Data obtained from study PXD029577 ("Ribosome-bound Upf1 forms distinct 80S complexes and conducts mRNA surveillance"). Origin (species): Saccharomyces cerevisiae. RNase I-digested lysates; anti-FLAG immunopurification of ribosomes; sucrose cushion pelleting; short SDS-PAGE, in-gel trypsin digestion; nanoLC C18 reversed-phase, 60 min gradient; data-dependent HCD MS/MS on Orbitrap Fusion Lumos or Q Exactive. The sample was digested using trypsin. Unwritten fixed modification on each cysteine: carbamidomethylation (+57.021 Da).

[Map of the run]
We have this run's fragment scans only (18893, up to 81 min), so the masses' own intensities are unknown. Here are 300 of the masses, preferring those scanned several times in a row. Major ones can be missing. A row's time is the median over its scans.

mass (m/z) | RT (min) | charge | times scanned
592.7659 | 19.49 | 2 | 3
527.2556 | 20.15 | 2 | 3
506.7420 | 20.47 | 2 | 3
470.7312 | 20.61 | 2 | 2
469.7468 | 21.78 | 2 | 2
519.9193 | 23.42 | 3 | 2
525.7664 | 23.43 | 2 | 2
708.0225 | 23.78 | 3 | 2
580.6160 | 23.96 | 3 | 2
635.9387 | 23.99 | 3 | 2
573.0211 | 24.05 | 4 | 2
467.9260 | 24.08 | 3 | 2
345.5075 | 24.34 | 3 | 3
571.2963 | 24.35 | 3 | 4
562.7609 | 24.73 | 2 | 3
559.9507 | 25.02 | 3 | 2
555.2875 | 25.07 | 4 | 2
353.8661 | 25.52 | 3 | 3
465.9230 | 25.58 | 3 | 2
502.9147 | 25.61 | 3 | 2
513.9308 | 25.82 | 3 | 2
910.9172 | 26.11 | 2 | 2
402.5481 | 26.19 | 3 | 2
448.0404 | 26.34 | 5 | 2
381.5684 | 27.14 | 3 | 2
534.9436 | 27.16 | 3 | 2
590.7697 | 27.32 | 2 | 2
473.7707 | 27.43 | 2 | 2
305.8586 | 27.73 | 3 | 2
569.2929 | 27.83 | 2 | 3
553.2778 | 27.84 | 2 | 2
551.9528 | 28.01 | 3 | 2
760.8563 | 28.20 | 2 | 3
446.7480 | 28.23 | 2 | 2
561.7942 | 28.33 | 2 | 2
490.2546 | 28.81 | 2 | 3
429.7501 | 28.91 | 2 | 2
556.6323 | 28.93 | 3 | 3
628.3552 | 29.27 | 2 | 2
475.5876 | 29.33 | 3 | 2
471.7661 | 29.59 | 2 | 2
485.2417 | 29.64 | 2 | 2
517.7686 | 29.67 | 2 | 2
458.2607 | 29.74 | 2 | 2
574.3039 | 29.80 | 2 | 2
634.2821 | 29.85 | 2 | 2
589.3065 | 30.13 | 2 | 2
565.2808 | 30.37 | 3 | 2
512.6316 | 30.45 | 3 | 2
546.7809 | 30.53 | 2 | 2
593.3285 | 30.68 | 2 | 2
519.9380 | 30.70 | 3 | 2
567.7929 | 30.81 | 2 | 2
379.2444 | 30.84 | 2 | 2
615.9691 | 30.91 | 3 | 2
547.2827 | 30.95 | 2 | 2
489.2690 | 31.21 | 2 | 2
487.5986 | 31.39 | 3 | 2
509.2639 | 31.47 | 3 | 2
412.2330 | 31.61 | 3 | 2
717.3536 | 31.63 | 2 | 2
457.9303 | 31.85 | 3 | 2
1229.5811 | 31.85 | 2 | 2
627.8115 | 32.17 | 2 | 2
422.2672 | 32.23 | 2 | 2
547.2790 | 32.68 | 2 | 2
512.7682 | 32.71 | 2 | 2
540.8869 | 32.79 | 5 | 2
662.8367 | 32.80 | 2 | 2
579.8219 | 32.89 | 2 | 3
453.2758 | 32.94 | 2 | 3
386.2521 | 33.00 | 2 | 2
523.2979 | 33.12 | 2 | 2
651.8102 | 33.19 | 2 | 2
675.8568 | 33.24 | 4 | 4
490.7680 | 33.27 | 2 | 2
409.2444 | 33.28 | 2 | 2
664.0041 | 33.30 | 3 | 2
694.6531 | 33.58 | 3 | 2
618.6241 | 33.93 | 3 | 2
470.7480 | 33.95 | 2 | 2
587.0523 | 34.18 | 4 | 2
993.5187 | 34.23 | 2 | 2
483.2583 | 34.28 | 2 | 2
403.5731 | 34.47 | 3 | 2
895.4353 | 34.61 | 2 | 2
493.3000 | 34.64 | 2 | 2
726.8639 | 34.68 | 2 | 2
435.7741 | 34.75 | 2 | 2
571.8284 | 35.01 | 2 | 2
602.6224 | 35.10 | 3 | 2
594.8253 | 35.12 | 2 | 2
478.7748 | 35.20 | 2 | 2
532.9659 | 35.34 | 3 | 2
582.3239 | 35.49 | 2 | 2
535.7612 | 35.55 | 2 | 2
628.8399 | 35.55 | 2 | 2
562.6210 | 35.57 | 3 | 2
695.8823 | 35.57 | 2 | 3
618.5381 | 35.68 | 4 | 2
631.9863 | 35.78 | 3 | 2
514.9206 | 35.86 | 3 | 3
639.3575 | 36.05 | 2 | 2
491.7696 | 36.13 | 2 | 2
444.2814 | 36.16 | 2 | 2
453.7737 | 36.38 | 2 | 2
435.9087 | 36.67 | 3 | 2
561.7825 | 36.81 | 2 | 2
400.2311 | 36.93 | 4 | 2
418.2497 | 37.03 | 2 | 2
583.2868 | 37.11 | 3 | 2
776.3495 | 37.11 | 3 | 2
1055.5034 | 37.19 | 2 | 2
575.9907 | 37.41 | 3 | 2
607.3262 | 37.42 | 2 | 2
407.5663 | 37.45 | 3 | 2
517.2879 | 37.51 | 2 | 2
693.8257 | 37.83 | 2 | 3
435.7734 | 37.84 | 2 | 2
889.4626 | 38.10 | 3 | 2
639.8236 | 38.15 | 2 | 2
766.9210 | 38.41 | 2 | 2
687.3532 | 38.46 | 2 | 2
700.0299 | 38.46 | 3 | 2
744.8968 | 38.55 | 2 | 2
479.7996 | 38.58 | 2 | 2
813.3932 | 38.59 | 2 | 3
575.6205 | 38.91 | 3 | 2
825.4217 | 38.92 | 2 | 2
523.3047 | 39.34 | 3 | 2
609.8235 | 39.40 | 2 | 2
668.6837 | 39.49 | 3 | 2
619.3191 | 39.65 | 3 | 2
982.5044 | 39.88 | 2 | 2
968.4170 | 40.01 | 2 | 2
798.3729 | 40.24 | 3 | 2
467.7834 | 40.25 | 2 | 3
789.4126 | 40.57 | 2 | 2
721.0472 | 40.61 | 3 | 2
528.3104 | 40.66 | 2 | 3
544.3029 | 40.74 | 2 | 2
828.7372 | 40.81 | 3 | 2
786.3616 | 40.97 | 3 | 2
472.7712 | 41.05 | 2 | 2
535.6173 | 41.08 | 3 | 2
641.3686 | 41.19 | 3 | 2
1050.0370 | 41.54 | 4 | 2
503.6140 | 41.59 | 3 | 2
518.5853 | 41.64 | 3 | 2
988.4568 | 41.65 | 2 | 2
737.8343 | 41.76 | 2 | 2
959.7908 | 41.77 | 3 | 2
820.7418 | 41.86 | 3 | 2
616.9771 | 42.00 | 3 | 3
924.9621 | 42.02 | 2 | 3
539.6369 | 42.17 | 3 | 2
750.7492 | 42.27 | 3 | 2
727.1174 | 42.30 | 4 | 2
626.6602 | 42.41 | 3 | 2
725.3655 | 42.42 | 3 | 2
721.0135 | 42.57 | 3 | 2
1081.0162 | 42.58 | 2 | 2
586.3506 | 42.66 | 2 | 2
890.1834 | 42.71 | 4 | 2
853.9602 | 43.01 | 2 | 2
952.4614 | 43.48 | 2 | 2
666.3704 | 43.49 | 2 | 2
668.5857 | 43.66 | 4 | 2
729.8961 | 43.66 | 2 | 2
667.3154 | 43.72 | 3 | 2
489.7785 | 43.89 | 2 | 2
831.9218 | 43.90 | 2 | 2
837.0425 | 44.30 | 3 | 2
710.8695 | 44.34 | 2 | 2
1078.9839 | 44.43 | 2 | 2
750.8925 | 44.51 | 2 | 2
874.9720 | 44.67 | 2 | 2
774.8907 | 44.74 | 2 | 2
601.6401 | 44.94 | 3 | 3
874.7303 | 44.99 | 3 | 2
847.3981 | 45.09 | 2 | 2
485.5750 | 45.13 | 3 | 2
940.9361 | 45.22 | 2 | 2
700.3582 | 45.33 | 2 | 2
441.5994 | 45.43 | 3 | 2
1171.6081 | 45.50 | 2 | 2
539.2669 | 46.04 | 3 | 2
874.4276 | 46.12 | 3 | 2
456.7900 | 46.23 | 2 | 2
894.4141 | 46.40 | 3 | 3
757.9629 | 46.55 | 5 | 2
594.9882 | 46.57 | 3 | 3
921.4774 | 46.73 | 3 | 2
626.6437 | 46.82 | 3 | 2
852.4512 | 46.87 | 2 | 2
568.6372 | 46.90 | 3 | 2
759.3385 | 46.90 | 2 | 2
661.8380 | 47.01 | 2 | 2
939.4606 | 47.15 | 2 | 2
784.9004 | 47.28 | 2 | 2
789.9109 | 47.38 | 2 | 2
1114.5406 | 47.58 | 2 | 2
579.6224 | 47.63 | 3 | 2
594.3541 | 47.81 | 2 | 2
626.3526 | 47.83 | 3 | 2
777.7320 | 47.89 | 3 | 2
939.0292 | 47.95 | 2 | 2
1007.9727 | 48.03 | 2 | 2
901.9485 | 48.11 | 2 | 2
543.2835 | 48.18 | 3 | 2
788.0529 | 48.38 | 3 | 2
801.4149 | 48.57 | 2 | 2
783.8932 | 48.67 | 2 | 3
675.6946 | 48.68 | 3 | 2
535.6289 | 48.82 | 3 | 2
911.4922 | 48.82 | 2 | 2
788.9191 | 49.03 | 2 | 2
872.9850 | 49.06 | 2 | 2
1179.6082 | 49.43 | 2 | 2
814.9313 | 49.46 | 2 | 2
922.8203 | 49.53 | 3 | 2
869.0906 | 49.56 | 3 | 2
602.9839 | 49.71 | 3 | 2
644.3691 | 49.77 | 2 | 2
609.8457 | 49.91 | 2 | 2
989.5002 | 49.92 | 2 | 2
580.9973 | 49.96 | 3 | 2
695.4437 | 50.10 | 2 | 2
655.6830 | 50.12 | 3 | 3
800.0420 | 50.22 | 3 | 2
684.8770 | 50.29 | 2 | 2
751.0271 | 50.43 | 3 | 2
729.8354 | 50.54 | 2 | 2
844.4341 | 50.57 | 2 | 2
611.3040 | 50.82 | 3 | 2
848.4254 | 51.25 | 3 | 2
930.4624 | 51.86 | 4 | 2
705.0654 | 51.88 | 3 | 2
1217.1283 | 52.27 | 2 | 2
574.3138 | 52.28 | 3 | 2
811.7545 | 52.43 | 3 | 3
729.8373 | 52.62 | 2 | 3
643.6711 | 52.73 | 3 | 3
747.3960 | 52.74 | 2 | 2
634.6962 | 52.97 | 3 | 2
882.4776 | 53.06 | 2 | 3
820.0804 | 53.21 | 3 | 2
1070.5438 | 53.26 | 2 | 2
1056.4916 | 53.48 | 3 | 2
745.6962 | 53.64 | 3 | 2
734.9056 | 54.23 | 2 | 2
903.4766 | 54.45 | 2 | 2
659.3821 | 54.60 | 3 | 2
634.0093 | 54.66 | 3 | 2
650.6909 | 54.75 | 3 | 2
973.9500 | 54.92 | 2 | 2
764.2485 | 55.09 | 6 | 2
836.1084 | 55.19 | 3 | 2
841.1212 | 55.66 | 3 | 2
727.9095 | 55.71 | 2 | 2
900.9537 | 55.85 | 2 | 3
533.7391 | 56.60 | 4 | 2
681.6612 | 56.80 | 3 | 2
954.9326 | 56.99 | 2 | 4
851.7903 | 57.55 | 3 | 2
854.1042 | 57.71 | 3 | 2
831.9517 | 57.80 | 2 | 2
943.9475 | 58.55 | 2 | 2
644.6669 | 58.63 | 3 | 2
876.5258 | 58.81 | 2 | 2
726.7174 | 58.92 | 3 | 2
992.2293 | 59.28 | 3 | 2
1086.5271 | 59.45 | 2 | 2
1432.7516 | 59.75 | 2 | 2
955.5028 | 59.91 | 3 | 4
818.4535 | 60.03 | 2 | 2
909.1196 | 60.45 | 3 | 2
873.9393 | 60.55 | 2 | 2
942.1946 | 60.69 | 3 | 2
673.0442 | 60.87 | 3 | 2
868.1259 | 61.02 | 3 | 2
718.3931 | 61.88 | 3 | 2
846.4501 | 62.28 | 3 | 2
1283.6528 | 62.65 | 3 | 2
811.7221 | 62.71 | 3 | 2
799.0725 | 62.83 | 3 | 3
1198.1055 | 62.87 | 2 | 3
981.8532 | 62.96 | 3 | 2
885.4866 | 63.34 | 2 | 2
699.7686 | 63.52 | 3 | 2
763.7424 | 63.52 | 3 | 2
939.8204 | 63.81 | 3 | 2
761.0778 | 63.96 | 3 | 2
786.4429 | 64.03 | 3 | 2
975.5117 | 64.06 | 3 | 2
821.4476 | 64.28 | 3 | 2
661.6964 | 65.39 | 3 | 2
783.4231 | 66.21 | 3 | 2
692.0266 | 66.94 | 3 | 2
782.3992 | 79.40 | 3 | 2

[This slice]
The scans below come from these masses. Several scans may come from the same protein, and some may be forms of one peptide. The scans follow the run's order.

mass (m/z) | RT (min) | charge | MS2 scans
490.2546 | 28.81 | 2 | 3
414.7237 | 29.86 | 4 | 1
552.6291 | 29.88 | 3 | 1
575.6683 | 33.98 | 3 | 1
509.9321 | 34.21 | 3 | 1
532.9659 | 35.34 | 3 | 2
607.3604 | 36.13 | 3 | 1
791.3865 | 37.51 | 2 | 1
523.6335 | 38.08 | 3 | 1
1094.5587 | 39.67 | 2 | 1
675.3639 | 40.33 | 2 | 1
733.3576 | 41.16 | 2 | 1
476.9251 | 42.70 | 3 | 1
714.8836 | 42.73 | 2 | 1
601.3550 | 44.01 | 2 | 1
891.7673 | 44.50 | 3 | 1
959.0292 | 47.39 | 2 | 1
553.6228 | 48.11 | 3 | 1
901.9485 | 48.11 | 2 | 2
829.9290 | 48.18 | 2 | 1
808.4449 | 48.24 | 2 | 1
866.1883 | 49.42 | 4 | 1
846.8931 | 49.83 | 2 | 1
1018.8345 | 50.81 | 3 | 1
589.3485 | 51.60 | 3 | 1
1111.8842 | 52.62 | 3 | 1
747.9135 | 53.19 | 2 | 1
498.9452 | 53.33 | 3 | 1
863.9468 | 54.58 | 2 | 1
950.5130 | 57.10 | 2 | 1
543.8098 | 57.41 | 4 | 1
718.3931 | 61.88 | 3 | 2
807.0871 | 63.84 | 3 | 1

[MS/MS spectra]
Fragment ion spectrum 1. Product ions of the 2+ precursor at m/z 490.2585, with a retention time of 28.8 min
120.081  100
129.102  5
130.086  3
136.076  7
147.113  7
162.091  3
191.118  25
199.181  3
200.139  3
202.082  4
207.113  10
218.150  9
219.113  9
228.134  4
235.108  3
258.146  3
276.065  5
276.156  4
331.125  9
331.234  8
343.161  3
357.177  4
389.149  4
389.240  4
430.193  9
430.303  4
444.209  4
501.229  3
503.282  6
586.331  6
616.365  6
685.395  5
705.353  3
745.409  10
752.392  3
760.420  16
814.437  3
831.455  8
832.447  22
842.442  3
Sequence: FSEINIEK, probability 0.99
Labelled peaks: 120.081 is imm F, 129.102 is y1-H2O, 130.086 is y1-NH3, 147.113 is y1, 200.139 is internal IN-CO, 207.113 is a2, 228.134 is internal IN, 235.108 is b2, 258.146 is y2-H2O, 276.156 is y2, 357.177 is internal EIN, 389.240 is y3, 444.209 is internal SEIN, 503.282 is y4, 616.365 is y5, 745.409 is y6, 814.437 is y7-H2O, 832.447 is y7

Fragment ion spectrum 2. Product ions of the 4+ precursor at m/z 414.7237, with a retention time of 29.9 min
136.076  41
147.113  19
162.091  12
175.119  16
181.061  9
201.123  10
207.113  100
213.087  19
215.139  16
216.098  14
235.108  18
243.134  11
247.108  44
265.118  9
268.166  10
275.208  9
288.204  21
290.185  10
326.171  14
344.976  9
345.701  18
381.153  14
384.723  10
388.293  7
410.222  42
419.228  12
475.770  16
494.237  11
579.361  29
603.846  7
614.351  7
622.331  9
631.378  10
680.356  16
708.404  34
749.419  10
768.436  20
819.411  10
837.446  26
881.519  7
Sequence: SFSQPDLLHQDLKK, probability 0.99
Labelled peaks: 147.113 is y1, 207.113 is a2, 235.108 is b2, 275.208 is y2, 326.171 is internal PDL, 381.153 is internal HQD, 384.723 is y6^2, 388.293 is y3, 410.222 is parent-H2O^4, 494.237 is internal LHQD, 603.846 is y10^2, 614.351 is y5-NH3, 631.378 is y5, 768.436 is y6, 881.519 is y7

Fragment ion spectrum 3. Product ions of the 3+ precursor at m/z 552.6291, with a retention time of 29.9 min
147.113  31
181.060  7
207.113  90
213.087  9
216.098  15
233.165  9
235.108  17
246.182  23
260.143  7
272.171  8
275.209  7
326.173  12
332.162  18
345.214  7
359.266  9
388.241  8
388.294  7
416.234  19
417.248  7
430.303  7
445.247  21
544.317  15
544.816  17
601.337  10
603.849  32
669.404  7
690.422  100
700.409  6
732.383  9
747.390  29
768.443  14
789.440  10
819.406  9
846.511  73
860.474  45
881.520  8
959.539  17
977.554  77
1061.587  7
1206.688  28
The same neutral mass as scan 2, at another charge and at about the same time. Recurring here: that scan's b2, y1, y2, y3, y6, y7 and y10^2.
Sequence: SFSQPDLLHQDLKK, probability 0.99
Labelled peaks: 147.113 is y1, 207.113 is a2, 235.108 is b2, 275.209 is y2, 326.173 is internal PDL, 388.294 is y3, 603.849 is y10^2, 768.443 is y6, 881.520 is y7, 1206.688 is y10

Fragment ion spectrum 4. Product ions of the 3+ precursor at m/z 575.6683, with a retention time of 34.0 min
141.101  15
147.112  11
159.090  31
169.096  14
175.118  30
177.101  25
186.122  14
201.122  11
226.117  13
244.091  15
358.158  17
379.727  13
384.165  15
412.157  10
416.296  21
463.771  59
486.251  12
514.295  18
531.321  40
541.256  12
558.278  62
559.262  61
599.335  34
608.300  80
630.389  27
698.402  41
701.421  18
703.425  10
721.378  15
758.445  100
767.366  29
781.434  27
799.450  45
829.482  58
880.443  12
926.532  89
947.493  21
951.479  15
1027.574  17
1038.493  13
Sequence: KLEDLVTPAGAVDLKR, probability 0.99
Labelled peaks: 141.101 is internal PA-CO, 169.096 is internal PA, 175.118 is y1, 201.122 is internal VT, 226.117 is internal PAG, 358.158 is internal LED, 379.727 is y7^2, 416.296 is y3, 463.771 is y9^2, 486.251 is b4, 514.295 is y10^2, 531.321 is y4, 599.335 is b5, 630.389 is y5, 698.402 is b6, 701.421 is y6, 758.445 is y7, 781.434 is b7-H2O, 799.450 is b7, 829.482 is y8, 926.532 is y9, 1027.574 is y10

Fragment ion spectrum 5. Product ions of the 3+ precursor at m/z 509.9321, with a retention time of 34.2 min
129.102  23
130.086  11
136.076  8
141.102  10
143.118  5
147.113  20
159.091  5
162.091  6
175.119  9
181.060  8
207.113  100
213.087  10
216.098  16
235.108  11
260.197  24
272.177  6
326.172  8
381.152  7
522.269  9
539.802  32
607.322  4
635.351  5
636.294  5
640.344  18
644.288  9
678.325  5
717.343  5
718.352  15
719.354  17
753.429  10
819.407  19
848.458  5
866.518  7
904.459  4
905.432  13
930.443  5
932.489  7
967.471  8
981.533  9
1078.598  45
Against scan 3, this peptide measures about 128.09 Da lighter. Shared peaks include scan 3's b2 and y1. Moved by the same mass, divided by the ion's charge: scan 3's y3 to 260.197 (y2 here), y6 to 640.344 (y5 here), y7 to 753.429 (y6 here), y10 to 1078.598 (y9 here), y10^2 to 539.802 (y9^2 here).
Sequence: SFSQPDLLHQDLK, probability 0.99
Labelled peaks: 129.102 is y1-H2O, 130.086 is y1-NH3, 147.113 is y1, 207.113 is a2, 213.087 is internal PD, 216.098 is internal SQ, 235.108 is b2, 260.197 is y2, 326.172 is internal PDL, 381.152 is internal HQD, 539.802 is y9^2, 640.344 is y5, 753.429 is y6, 866.518 is y7, 981.533 is y8, 1078.598 is y9

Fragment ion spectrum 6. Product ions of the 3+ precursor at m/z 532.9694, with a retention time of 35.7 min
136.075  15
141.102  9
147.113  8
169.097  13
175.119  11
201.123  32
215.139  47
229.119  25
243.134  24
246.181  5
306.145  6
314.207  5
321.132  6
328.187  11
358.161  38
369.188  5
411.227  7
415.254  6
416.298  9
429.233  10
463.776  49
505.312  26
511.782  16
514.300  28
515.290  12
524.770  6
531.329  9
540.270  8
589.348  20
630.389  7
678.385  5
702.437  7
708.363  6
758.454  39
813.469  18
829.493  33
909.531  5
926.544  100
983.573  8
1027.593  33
Compared with scan 4, the neutral mass is about 128.10 Da lighter. The peaks in common include that scan's y4, y5, y7, y8, y9, y9^2, y10 and y10^2. Moved by the same mass: that scan's b4 to 358.161 (b3 here).
Sequence: LEDLVTPAGAVDLKR, probability 0.99
Labelled peaks: 141.102 is internal PA-CO, 169.097 is internal PA, 175.119 is y1, 201.123 is internal VT, 215.139 is a2, 229.119 is internal DL, 243.134 is b2, 314.207 is internal LVT, 328.187 is internal DLV, 358.161 is b3, 415.254 is y8^2, 416.298 is y3, 429.233 is internal DLVT, 463.776 is y9^2, 514.300 is y10^2, 531.329 is y4, 630.389 is y5, 758.454 is y7, 829.493 is y8, 926.544 is y9, 1027.593 is y10

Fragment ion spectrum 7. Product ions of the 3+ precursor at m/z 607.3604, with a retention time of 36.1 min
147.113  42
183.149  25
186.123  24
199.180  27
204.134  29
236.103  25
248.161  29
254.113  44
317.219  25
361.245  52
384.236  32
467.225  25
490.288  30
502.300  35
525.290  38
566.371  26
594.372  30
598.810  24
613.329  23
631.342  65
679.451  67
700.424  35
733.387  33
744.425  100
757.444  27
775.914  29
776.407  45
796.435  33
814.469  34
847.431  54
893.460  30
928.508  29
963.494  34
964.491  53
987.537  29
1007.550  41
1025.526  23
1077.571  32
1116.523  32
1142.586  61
Sequence: LGKPVLAVNNGGPLETIK, probability 0.90
Labelled peaks: 147.113 is y1, 361.245 is y3, 490.288 is y4, 679.451 is b7, 700.424 is y6, 757.444 is y7, 814.469 is y8, 928.508 is y9, 1025.526 is y10-NH3

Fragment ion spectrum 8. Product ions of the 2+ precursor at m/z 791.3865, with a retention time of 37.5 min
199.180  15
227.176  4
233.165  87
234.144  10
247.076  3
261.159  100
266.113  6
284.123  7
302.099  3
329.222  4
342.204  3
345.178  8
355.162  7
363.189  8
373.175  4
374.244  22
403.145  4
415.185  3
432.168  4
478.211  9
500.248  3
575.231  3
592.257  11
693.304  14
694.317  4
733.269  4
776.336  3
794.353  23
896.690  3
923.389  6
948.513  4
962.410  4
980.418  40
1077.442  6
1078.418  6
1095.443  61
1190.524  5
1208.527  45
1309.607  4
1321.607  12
Sequence: LFIIDGETTNDESK, probability 0.99
Labelled peaks: 199.180 is internal II-CO, 227.176 is internal II, 233.165 is a2, 234.144 is y2, 261.159 is b2, 302.099 is internal DGE, 342.204 is internal IID, 345.178 is y3-H2O, 363.189 is y3, 374.244 is b3, 403.145 is internal DGET, 415.185 is internal IDGE, 478.211 is y4, 575.231 is y5-NH3, 592.257 is y5, 693.304 is y6, 776.336 is y7-H2O, 794.353 is y7, 923.389 is y8, 962.410 is y9-H2O, 980.418 is y9, 1077.442 is y10-H2O, 1078.418 is y10-NH3, 1095.443 is y10, 1190.524 is y11-H2O, 1208.527 is y11, 1321.607 is y12

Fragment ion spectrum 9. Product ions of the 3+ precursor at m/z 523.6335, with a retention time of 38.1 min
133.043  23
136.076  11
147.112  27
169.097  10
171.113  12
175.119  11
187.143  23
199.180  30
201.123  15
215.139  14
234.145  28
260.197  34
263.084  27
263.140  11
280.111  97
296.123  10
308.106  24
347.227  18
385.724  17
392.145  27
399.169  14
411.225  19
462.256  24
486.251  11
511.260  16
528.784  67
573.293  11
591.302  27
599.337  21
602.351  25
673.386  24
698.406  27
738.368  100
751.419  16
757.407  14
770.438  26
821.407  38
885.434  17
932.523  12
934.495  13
Compared with scan 4, the neutral mass is about 156.10 Da lighter. Recurring here: scan 4's b4, b5 and b6. Shifted by that mass, divided by the ion's charge: scan 4's y3 to 260.197 (y2 here), y7 to 602.351 (y6 here), y8 to 673.386 (y7 here), y9 to 770.438 (y8 here), y9^2 to 385.724 (y8^2 here).
Sequence: KLEDLVTPAGAVDLK, probability 0.99
Labelled peaks: 147.112 is y1, 260.197 is y2, 385.724 is y8^2, 486.251 is b4, 599.337 is b5, 602.351 is y6, 673.386 is y7, 698.406 is b6, 770.438 is y8

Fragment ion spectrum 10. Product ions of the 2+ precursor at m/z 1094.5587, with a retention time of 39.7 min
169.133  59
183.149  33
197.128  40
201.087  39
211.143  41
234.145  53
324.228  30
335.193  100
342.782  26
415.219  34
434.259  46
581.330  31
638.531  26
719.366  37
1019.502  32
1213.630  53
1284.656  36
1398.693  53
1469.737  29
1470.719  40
Sequence: TKFDNLANAGTFQAQFVTSK, probability 0.90
Labelled peaks: 234.145 is y2, 335.193 is y3, 434.259 is y4, 581.330 is y5, 719.366 is b6, 1213.630 is y11, 1284.656 is y12, 1398.693 is y13, 1469.737 is y14

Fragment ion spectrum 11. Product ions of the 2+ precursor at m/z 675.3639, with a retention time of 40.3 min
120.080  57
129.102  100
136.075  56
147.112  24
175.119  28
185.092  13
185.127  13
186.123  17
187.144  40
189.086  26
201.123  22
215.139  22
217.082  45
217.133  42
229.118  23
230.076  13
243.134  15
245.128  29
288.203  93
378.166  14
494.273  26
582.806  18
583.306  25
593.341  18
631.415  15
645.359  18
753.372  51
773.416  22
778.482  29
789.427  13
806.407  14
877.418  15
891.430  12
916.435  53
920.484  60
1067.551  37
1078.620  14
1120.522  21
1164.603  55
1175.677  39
Sequence: GKPFFQELDIR, probability 0.99
Labelled peaks: 120.080 is imm F, 175.119 is y1, 186.123 is b2, 288.203 is y2, 582.806 is y9^2, 583.306 is y9^2 iso1, 645.359 is y5, 773.416 is y6, 920.484 is y7, 1067.551 is y8, 1164.603 is y9

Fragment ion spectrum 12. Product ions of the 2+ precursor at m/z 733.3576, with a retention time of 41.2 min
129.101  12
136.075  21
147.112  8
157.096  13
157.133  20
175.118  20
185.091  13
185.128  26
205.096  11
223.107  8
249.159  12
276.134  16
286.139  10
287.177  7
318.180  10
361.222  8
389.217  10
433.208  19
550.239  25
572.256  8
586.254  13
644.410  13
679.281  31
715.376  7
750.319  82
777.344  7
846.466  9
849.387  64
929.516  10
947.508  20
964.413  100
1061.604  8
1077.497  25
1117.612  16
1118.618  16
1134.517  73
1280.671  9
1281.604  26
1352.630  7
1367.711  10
Sequence: LAFGLDVAECTNR, probability 0.99
Labelled peaks: 157.133 is a2, 175.118 is y1, 185.128 is b2, 205.096 is internal FG, 276.134 is internal AFG, 286.139 is internal GLD, 318.180 is internal FGL, 361.222 is a4, 389.217 is b4, 433.208 is internal FGLD, 550.239 is y4, 679.281 is y5, 750.319 is y6, 849.387 is y7, 964.413 is y8, 1077.497 is y9, 1134.517 is y10, 1352.630 is y12

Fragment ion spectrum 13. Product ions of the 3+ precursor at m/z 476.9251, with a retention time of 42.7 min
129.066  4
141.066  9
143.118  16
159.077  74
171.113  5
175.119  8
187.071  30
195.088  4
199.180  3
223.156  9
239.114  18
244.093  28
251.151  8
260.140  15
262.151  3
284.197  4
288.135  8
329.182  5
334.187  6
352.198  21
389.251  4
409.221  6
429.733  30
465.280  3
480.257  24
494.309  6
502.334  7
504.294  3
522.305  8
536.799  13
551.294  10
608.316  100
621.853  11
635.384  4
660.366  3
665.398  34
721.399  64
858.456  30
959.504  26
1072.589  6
Sequence: DAGIITHIGAAFSR, probability 0.99
Labelled peaks: 129.066 is internal AG, 143.118 is internal GI-CO, 159.077 is a2, 171.113 is internal GI, 175.119 is y1, 187.071 is b2, 223.156 is internal HI-CO, 239.114 is internal TH, 244.093 is b3, 251.151 is internal HI, 262.151 is y2, 284.197 is internal GII, 352.198 is y7-H2O^2, 409.221 is y3, 429.733 is y8^2, 465.280 is internal IITH, 480.257 is y4, 536.799 is y10^2, 551.294 is y5, 608.316 is y6, 621.853 is y12^2, 721.399 is y7, 858.456 is y8, 959.504 is y9, 1072.589 is y10

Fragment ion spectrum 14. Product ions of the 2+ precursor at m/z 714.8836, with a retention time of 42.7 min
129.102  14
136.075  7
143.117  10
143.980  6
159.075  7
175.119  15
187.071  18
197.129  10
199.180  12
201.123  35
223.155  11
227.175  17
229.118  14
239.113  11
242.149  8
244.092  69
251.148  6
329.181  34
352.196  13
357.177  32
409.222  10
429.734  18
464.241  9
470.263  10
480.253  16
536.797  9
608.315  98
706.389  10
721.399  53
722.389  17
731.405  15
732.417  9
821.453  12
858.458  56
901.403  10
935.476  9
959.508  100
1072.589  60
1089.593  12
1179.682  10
The same neutral mass as scan 13, in a different charge state and at about the same time. The peaks in common include that scan's y4, y6, y7, y8, y8^2, y9, y10 and y10^2.
Sequence: DAGIITHIGAAFSR, probability 0.99
Labelled peaks: 159.075 is a2, 175.119 is y1, 187.071 is b2, 199.180 is internal II-CO, 223.155 is internal HI-CO, 227.175 is internal II, 239.113 is internal TH, 242.149 is internal AGI, 244.092 is b3, 251.148 is internal HI, 329.181 is a4, 352.196 is y7-H2O^2, 357.177 is b4, 409.222 is y3, 429.734 is y8^2, 470.263 is b5, 480.253 is y4, 536.797 is y10^2, 608.315 is y6, 721.399 is y7, 821.453 is b8, 858.458 is y8, 959.508 is y9, 1072.589 is y10

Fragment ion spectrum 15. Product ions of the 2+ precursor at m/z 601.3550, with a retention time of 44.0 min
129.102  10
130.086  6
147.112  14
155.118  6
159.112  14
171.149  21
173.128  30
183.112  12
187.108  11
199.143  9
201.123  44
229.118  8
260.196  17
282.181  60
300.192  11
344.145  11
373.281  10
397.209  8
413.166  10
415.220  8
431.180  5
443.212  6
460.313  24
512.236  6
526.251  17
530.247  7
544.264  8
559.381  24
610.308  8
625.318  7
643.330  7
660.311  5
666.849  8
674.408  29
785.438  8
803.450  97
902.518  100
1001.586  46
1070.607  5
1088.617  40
Sequence: LSVVEDVSLLK, probability 0.99
Labelled peaks: 129.102 is y1-H2O, 130.086 is y1-NH3, 147.112 is y1, 159.112 is internal SV-CO, 171.149 is internal VV-CO, 173.128 is a2, 183.112 is b2-H2O, 187.108 is internal SV, 199.143 is internal VV, 201.123 is b2, 229.118 is internal VE, 260.196 is y2, 282.181 is b3-H2O, 300.192 is b3, 344.145 is internal VED, 373.281 is y3, 415.220 is internal SVVE, 431.180 is internal EDVS, 443.212 is internal VVED, 460.313 is y4, 559.381 is y5, 625.318 is b6-H2O, 643.330 is b6, 674.408 is y6, 785.438 is y7-H2O, 803.450 is y7, 902.518 is y8, 1001.586 is y9, 1070.607 is y10-H2O, 1088.617 is y10

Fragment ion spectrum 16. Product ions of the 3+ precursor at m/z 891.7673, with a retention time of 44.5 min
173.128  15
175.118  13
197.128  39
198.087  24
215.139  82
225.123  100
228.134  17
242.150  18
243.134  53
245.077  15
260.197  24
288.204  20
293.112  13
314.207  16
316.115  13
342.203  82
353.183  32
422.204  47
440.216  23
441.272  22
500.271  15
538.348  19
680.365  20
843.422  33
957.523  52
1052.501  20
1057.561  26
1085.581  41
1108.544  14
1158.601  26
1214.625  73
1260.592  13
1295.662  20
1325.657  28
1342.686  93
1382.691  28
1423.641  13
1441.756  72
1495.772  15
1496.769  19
Sequence: ELQSLADEYELSHTTIYYQEIK, probability 0.90
Labelled peaks: 215.139 is a2, 225.123 is b2-H2O, 243.134 is b2, 260.197 is y2, 316.115 is internal ADE, 353.183 is b3-H2O, 440.216 is b4-H2O, 500.271 is y4-NH3, 680.365 is y5, 843.422 is y6, 1057.561 is y8, 1108.544 is y18^2, 1158.601 is y9, 1295.662 is y10, 1382.691 is y11, 1495.772 is y12, 1496.769 is y12 iso1

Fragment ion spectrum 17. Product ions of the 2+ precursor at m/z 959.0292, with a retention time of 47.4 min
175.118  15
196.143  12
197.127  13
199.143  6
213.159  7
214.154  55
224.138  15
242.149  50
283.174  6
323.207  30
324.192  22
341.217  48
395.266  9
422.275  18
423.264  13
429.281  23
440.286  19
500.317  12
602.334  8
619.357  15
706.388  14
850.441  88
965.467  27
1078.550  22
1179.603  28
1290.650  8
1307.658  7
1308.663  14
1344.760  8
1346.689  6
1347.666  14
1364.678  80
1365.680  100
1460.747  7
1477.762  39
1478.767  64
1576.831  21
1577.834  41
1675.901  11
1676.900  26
Sequence: QIVVIGQTLDGSSPSFLR, probability 0.99
Labelled peaks: 175.118 is y1, 199.143 is internal VV, 213.159 is internal IV, 214.154 is a2, 224.138 is b2-H2O, 242.149 is b2, 323.207 is b3-H2O, 324.192 is b3-NH3, 341.217 is b3, 422.275 is b4-H2O, 423.264 is b4-NH3, 440.286 is b4, 602.334 is y5-NH3, 619.357 is y5, 706.388 is y6, 850.441 is y8, 965.467 is y9, 1078.550 is y10, 1179.603 is y11, 1307.658 is y12, 1364.678 is y13, 1365.680 is y13 iso1, 1460.747 is y14-NH3, 1477.762 is y14, 1478.767 is y14 iso1, 1576.831 is y15, 1675.901 is y16

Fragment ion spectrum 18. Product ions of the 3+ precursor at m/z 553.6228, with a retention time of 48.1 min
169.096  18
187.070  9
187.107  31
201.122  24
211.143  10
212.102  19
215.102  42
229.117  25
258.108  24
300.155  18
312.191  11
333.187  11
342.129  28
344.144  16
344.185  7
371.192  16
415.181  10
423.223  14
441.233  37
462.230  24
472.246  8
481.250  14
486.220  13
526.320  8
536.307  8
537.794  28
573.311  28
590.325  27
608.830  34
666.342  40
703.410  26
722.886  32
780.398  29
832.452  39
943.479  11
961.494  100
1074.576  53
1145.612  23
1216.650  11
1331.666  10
Sequence: VDLDAAIEELKEASR, probability 0.99
Labelled peaks: 187.070 is internal DA, 187.107 is a2, 201.122 is internal DL-CO, 215.102 is b2, 229.117 is internal DL, 258.108 is internal DAA, 300.155 is internal LDA, 333.187 is y3, 344.144 is internal DLD, 371.192 is internal LDAA, 415.181 is internal DLDA, 462.230 is y4, 472.246 is y8-H2O^2, 481.250 is y8^2, 537.794 is y9^2, 573.311 is y10^2, 590.325 is y5, 608.830 is y11^2, 666.342 is y12^2, 703.410 is y6, 722.886 is y13^2, 780.398 is y14^2, 832.452 is y7, 943.479 is y8-H2O, 961.494 is y8, 1074.576 is y9, 1145.612 is y10, 1216.650 is y11, 1331.666 is y12

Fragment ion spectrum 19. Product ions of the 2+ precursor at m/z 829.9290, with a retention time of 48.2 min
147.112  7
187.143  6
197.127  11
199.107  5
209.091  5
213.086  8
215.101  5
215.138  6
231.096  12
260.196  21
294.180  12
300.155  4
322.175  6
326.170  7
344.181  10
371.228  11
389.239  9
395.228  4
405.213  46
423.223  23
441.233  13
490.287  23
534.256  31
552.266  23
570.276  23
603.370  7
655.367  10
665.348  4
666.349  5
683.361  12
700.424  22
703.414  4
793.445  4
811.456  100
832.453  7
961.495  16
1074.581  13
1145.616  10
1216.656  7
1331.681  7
The same neutral mass as scan 18, at another charge and at about the same time. Shared peaks include that scan's y6, y7, y8, y9, y10, y11, y12 and y12^2.
Sequence: VDLDAAIEELKEASR, probability 0.90
Labelled peaks: 215.101 is b2, 666.349 is y12^2, 703.414 is y6, 832.453 is y7, 961.495 is y8, 1074.581 is y9, 1145.616 is y10, 1216.656 is y11, 1331.681 is y12

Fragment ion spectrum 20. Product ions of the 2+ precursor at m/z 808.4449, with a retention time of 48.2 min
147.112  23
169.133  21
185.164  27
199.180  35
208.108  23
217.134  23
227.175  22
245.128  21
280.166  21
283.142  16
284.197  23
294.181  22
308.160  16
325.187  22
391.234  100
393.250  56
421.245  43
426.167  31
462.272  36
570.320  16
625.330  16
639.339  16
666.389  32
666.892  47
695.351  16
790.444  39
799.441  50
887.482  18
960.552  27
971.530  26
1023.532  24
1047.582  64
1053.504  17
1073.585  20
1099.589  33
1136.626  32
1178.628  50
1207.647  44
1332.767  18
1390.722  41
Sequence: QPVIMSGLGTGLAPFK, probability 0.99
Labelled peaks: 147.112 is y1, 208.108 is b2-H2O, 217.134 is internal PF-CO, 245.128 is internal PF, 294.181 is y2, 308.160 is b3-NH3, 325.187 is b3, 391.234 is y3, 421.245 is b4-NH3, 462.272 is y4, 695.351 is b7-H2O, 790.444 is y8, 799.441 is parent-H2O^2, 960.552 is y10, 1023.532 is b11-H2O, 1047.582 is y11, 1178.628 is y12, 1207.647 is b13-H2O

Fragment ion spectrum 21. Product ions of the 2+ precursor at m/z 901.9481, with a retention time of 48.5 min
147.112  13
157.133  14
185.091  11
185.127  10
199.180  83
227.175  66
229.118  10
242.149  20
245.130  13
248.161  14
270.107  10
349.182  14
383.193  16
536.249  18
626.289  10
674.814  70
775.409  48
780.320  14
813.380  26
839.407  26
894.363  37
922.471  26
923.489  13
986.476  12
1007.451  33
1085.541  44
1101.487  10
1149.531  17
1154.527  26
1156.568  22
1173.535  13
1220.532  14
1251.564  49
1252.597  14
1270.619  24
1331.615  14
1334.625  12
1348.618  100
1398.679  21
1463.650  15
Sequence: LLIDPPFLNEDCQTK, probability 0.90
Labelled peaks: 147.112 is y1, 199.180 is a2, 227.175 is b2, 229.118 is internal ID, 245.130 is internal PF, 248.161 is y2, 536.249 is y4, 626.289 is y10^2, 674.814 is y11^2, 780.320 is y6, 894.363 is y7, 1007.451 is y8, 1154.527 is y9, 1251.564 is y10, 1348.618 is y11, 1463.650 is y12

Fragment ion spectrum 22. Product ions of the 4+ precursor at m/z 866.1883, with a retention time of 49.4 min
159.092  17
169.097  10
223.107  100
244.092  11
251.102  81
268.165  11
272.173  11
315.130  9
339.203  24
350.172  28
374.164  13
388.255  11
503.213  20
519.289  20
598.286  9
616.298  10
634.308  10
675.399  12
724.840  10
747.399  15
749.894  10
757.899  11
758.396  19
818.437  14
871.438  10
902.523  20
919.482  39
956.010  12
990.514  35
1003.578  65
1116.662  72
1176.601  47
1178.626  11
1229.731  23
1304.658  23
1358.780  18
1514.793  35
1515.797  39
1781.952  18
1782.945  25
Sequence: SYVAGENESSATGWLKPAVPIQWATAIDESRK, probability 0.90
Labelled peaks: 159.092 is imm W, 169.097 is internal PA, 223.107 is a2, 244.092 is internal EN, 251.102 is b2, 268.165 is internal PAV, 339.203 is internal PIQ, 350.172 is b3, 519.289 is y4, 616.298 is y5-H2O, 634.308 is y5, 747.399 is y6, 757.899 is y13^2, 758.396 is y13^2 iso1, 818.437 is y7, 919.482 is y8, 990.514 is y9, 1176.601 is y10, 1304.658 is y11, 1514.793 is y13, 1515.797 is y13 iso1, 1781.952 is y16, 1782.945 is y16 iso1

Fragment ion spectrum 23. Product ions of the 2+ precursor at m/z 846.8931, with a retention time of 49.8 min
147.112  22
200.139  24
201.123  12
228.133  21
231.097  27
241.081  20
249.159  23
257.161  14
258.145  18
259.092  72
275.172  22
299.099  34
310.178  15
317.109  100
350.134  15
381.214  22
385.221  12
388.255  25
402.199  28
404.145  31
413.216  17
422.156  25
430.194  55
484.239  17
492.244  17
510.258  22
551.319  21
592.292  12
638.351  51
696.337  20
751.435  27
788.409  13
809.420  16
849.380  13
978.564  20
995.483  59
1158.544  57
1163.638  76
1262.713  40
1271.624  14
Sequence: EEYLYGELWEAYK, probability 0.99
Labelled peaks: 147.112 is y1, 231.097 is a2, 241.081 is b2-H2O, 259.092 is b2, 310.178 is y2, 350.134 is internal YGE, 381.214 is y3, 404.145 is b3-H2O, 422.156 is b3, 492.244 is y4-H2O, 510.258 is y4, 696.337 is y5, 809.420 is y6, 995.483 is y8, 1158.544 is y9, 1271.624 is y10
Probable co-eluting peptide: DSNLVGQNIISYLQK (2+, m/z 846.45): 275.172 is y2, 317.109 is b3, 388.255 is y3, 430.194 is b4, 551.319 is y4, 638.351 is y5, 751.435 is y6, 978.564 is y8, 1163.638 is y10, 1262.713 is y11

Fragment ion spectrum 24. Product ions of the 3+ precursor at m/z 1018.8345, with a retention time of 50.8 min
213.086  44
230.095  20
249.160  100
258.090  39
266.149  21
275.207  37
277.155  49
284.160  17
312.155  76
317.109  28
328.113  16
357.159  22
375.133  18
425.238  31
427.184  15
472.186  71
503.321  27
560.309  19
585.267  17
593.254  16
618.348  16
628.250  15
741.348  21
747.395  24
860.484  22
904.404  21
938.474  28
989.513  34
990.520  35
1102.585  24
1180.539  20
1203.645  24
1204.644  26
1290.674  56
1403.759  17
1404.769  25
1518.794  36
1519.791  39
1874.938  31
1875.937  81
Sequence: YLSNDPDVIYPCVDLSTIEIEDIDKK, probability 0.99
Labelled peaks: 213.086 is internal DP, 230.095 is internal PC-CO, 249.160 is a2, 258.090 is internal PC, 275.207 is y2, 277.155 is b2, 312.155 is internal PDV, 317.109 is internal SND, 328.113 is internal DPD, 357.159 is internal PCV, 375.133 is internal CVD, 425.238 is internal PDVI, 427.184 is internal DPDV, 472.186 is internal PCVD, 503.321 is y4, 585.267 is internal PCVDL, 593.254 is b5, 618.348 is y5, 747.395 is y6, 904.404 is b8, 989.513 is y8, 990.520 is y8 iso1, 1102.585 is y9, 1180.539 is b10, 1203.645 is y10, 1204.644 is y10 iso1, 1290.674 is y11, 1403.759 is y12, 1404.769 is y12 iso1, 1518.794 is y13, 1519.791 is y13 iso1, 1874.938 is y16

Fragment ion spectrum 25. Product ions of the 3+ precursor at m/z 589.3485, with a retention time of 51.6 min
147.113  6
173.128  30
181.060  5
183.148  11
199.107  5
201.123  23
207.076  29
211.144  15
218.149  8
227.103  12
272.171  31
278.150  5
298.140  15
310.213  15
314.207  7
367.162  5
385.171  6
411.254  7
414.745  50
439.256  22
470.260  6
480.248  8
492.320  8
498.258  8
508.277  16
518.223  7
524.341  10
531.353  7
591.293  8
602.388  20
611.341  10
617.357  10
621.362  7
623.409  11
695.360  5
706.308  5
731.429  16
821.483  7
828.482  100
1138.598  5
Sequence: TVLPLVESVPEASILAK, probability 0.99
Labelled peaks: 147.113 is y1, 173.128 is a2, 183.148 is internal LP-CO, 199.107 is internal PE-CO, 201.123 is b2, 211.144 is internal LP, 218.149 is y2, 227.103 is internal PE, 298.140 is internal PEA, 310.213 is internal VLP, 314.207 is b3, 385.171 is internal PEAS, 411.254 is b4, 414.745 is y8^2, 439.256 is internal PLVE, 498.258 is internal PEASI, 524.341 is b5, 531.353 is y5, 602.388 is y6, 611.341 is internal PEASIL, 623.409 is b6, 731.429 is y7, 821.483 is b8-H2O, 828.482 is y8

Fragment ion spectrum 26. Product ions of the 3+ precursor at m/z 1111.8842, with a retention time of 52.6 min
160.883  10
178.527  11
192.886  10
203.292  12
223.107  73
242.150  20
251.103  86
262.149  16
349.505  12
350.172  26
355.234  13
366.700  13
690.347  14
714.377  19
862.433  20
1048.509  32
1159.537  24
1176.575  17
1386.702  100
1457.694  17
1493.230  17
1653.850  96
Against scan 22, the neutral mass is about 128.09 Da lighter. The peaks in common include scan 22's b2 and b3. Shifted by that mass: that scan's y7 to 690.347 (y6 here), y9 to 862.433 (y8 here), y10 to 1048.509 (y9 here), y11 to 1176.575 (y10 here), y13 to 1386.702 (y12 here).
Sequence: SYVAGENESSATGWLKPAVPIQWATAIDESR, probability 0.90
Labelled peaks: 223.107 is a2, 242.150 is internal IQ, 251.103 is b2, 262.149 is y2, 350.172 is b3, 690.347 is y6, 862.433 is y8, 1048.509 is y9, 1159.537 is y10-NH3, 1176.575 is y10, 1386.702 is y12, 1653.850 is y15

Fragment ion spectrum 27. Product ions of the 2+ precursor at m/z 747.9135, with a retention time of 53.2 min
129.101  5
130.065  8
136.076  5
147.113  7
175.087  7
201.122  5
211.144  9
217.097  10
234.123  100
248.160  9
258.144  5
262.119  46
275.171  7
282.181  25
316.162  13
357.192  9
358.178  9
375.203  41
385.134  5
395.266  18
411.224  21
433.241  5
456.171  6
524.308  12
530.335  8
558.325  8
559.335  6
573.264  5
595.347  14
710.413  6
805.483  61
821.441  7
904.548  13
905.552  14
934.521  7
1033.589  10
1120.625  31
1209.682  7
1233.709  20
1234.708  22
Sequence: NFLSEVPLALYTK, probability 0.99
Labelled peaks: 129.101 is y1-H2O, 136.076 is imm Y, 147.113 is y1, 201.122 is internal LS, 211.144 is internal PL, 234.123 is a2, 248.160 is y2, 262.119 is b2, 282.181 is internal PLA, 357.192 is b3-H2O, 358.178 is b3-NH3, 375.203 is b3, 395.266 is internal PLAL, 411.224 is y3, 524.308 is y4, 558.325 is internal PLALY, 573.264 is b5-H2O, 595.347 is y5, 805.483 is y7, 904.548 is y8, 905.552 is y8 iso1, 1033.589 is y9, 1120.625 is y10, 1233.709 is y11, 1234.708 is y11 iso1

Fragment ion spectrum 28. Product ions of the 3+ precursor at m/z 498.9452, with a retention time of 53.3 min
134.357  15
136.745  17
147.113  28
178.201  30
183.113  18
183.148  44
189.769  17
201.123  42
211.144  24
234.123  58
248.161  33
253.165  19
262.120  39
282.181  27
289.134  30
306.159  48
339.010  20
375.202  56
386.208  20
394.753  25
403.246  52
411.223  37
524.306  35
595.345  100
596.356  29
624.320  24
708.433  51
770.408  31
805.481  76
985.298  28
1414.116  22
The same neutral mass as scan 27, in a different charge state and at about the same time. Recurring here: that scan's b2, b3, y1, y2, y3, y4, y5 and y7.
Sequence: NFLSEVPLALYTK, probability 0.99
Labelled peaks: 147.113 is y1, 183.113 is internal LS-H2O, 183.148 is internal PL-CO, 201.123 is internal LS, 211.144 is internal PL, 234.123 is a2, 248.161 is y2, 262.120 is b2, 282.181 is internal PLA, 375.202 is b3, 403.246 is y7^2, 411.223 is y3, 524.306 is y4, 595.345 is y5, 708.433 is y6, 805.481 is y7

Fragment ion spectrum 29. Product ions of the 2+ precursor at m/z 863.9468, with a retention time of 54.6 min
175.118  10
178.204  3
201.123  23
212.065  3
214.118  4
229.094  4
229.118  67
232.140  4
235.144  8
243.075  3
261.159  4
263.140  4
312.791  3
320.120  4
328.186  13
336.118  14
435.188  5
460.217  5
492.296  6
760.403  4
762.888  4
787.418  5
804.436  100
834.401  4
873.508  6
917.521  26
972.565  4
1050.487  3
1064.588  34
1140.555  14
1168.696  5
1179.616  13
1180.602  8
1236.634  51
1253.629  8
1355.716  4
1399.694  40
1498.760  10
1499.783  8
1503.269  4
Sequence: VEVYGDFLPTNFLGR, probability 0.99
Labelled peaks: 175.118 is y1, 201.123 is a2, 229.118 is b2, 232.140 is y2, 235.144 is internal VY-CO, 261.159 is internal FL, 263.140 is internal VY, 328.186 is b3, 336.118 is internal YGD, 435.188 is internal VYGD, 460.217 is internal PTNF, 492.296 is y4, 787.418 is y7-NH3, 804.436 is y7, 917.521 is y8, 1064.588 is y9, 1179.616 is y10, 1236.634 is y11, 1399.694 is y12, 1498.760 is y13

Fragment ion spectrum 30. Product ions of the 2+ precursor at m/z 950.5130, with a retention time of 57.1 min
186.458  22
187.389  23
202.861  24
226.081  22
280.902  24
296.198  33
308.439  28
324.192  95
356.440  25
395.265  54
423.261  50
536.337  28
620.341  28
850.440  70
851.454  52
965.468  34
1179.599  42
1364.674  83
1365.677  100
Compared with scan 17, this peptide measures about 17.03 Da lighter. Shared peaks include scan 17's y8, y9, y11 and y13. Moved by the same mass: that scan's b3 to 324.192, b4 to 423.261.
Sequence: [-17.0265]-QIVVIGQTLDGSSPSFLR, probability 0.90
Labelled peaks: 296.198 is a3, 324.192 is b3, 395.265 is a4, 423.261 is b4, 536.337 is b5, 850.440 is y8, 965.468 is y9, 1179.599 is y11, 1364.674 is y13, 1365.677 is y13 iso1

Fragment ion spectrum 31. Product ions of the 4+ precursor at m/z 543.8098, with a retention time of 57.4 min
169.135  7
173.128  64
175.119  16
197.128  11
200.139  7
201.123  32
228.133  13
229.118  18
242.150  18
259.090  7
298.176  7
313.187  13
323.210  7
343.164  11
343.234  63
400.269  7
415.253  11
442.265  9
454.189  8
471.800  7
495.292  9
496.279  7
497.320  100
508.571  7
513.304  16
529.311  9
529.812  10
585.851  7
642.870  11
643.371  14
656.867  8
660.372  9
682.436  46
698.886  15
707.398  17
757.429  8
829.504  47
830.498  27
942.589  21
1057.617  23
Sequence: TVLQAFVENLDIFGKPPKR, probability 0.99
Labelled peaks: 173.128 is a2, 175.119 is y1, 200.139 is internal NL-CO, 201.123 is b2, 228.133 is internal NL, 229.118 is internal VE, 242.150 is internal LQ, 313.187 is internal LQA, 323.210 is internal KPP, 343.164 is internal VEN, 400.269 is y3, 415.253 is y7^2, 442.265 is b4, 471.800 is y8^2, 495.292 is b5-H2O, 496.279 is b5-NH3, 497.320 is y4, 513.304 is b5, 529.311 is y9^2, 529.812 is y9^2 iso1, 585.851 is y10^2, 642.870 is y11^2, 643.371 is y11^2 iso1, 660.372 is b6, 682.436 is y6, 698.886 is y12-NH3^2, 707.398 is y12^2, 829.504 is y7, 942.589 is y8, 1057.617 is y9

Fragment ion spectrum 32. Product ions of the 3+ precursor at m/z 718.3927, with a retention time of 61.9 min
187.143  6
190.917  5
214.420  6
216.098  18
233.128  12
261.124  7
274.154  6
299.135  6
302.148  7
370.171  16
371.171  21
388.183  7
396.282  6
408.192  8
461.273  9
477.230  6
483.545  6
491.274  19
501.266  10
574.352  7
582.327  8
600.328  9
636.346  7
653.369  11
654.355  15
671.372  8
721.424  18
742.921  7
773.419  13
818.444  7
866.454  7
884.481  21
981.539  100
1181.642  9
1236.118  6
Sequence: NTTAIVAPGFSLPYFINSLK, probability 0.99
Labelled peaks: 216.098 is b2, 233.128 is internal PY-CO, 261.124 is internal PY, 299.135 is b3-H2O, 302.148 is internal PGF, 370.171 is b4-H2O, 388.183 is b4, 408.192 is internal PYF, 461.273 is y4, 491.274 is y8^2, 501.266 is b5, 574.352 is y5, 582.327 is b6-H2O, 600.328 is b6, 653.369 is b7-H2O, 671.372 is b7, 721.424 is y6, 818.444 is y15-NH3^2, 884.481 is y7, 981.539 is y8, 1181.642 is y10

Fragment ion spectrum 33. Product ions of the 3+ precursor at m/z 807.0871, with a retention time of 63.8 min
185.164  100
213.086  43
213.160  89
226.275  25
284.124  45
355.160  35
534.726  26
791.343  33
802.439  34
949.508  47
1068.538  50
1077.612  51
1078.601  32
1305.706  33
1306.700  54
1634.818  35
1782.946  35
Sequence: VIAPDAAFDDVLDKFNELTGLR, probability 0.90
Labelled peaks: 185.164 is a2, 213.086 is internal PD, 213.160 is b2, 284.124 is internal APD, 355.160 is internal APDA, 802.439 is y7, 949.508 is y8, 1068.538 is y19^2, 1077.612 is y9, 1305.706 is y11, 1634.818 is y14

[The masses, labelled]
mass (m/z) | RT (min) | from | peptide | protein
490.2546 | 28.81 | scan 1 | FSEINIEK | MET10
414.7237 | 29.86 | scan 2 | SFSQPDLLHQDLKK | MET10
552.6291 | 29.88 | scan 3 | SFSQPDLLHQDLKK | MET10
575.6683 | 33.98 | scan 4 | KLEDLVTPAGAVDLKR | MET10
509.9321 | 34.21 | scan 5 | SFSQPDLLHQDLK | MET10
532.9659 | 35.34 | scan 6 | LEDLVTPAGAVDLKR | MET10
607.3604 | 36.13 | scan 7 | LGKPVLAVNNGGPLETIK | ALG2
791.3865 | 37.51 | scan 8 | LFIIDGETTNDESK | MET10
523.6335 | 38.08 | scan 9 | KLEDLVTPAGAVDLK | MET10
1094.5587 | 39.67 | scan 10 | TKFDNLANAGTFQAQFVTSK | MET10
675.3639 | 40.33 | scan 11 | GKPFFQELDIR | MET10
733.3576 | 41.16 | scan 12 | LAFGLDVAECTNR | MET10
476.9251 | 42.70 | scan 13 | DAGIITHIGAAFSR | MET10
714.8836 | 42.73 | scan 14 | DAGIITHIGAAFSR | MET10
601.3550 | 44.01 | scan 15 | LSVVEDVSLLK | MET10
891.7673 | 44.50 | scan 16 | ELQSLADEYELSHTTIYYQEIK | ALG2
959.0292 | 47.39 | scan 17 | QIVVIGQTLDGSSPSFLR | MET10
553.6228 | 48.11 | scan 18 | VDLDAAIEELKEASR | MET10
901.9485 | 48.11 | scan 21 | LLIDPPFLNEDCQTK | EFM5
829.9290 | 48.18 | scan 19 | VDLDAAIEELKEASR | MET10
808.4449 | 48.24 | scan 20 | QPVIMSGLGTGLAPFK | MET10
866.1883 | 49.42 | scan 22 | SYVAGENESSATGWLKPAVPIQWATAIDESRK | ALG2
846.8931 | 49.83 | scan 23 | EEYLYGELWEAYK | MET10
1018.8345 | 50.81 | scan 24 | YLSNDPDVIYPCVDLSTIEIEDIDKK | ALG2
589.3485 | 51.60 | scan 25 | TVLPLVESVPEASILAK | MET10
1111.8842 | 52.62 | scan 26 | SYVAGENESSATGWLKPAVPIQWATAIDESR | ALG2
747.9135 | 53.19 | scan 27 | NFLSEVPLALYTK | MET10
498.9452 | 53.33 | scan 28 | NFLSEVPLALYTK | MET10
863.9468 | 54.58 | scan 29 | VEVYGDFLPTNFLGR | ALG2
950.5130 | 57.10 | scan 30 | [-17.0265]-QIVVIGQTLDGSSPSFLR | MET10
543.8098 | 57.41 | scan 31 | TVLQAFVENLDIFGKPPKR | MET10
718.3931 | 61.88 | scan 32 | NTTAIVAPGFSLPYFINSLK | MET10
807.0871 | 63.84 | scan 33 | VIAPDAAFDDVLDKFNELTGLR | MET10

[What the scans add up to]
- Scans 1, 2, 3, 4, 5, 6, 8, 9, 10, 11, 12, 13, 14, 15, 17, 18, 19, 20, 23, 25, 27, 28, 30, 31, 32 and 33: 21 peptides of Sulfite reductase [NADPH] flavoprotein component (MET10, P39692). These scans cover residues 45-58, 69-79, 95-114, 196-212, 216-237, 301-318, 407-426, 439-449, 503-516, 528-540, 566-586, 731-749, 766-781, 883-898, 928-954 and 1015-1029 of its 1035 residues.
- Scans 7, 16, 22, 24, 26 and 29: 6 peptides of Alpha-1,3/1,6-mannosyltransferase ALG2 (ALG2, P43636). These scans cover residues 62-76, 182-207, 271-292 and 347-396 of its 503 residues.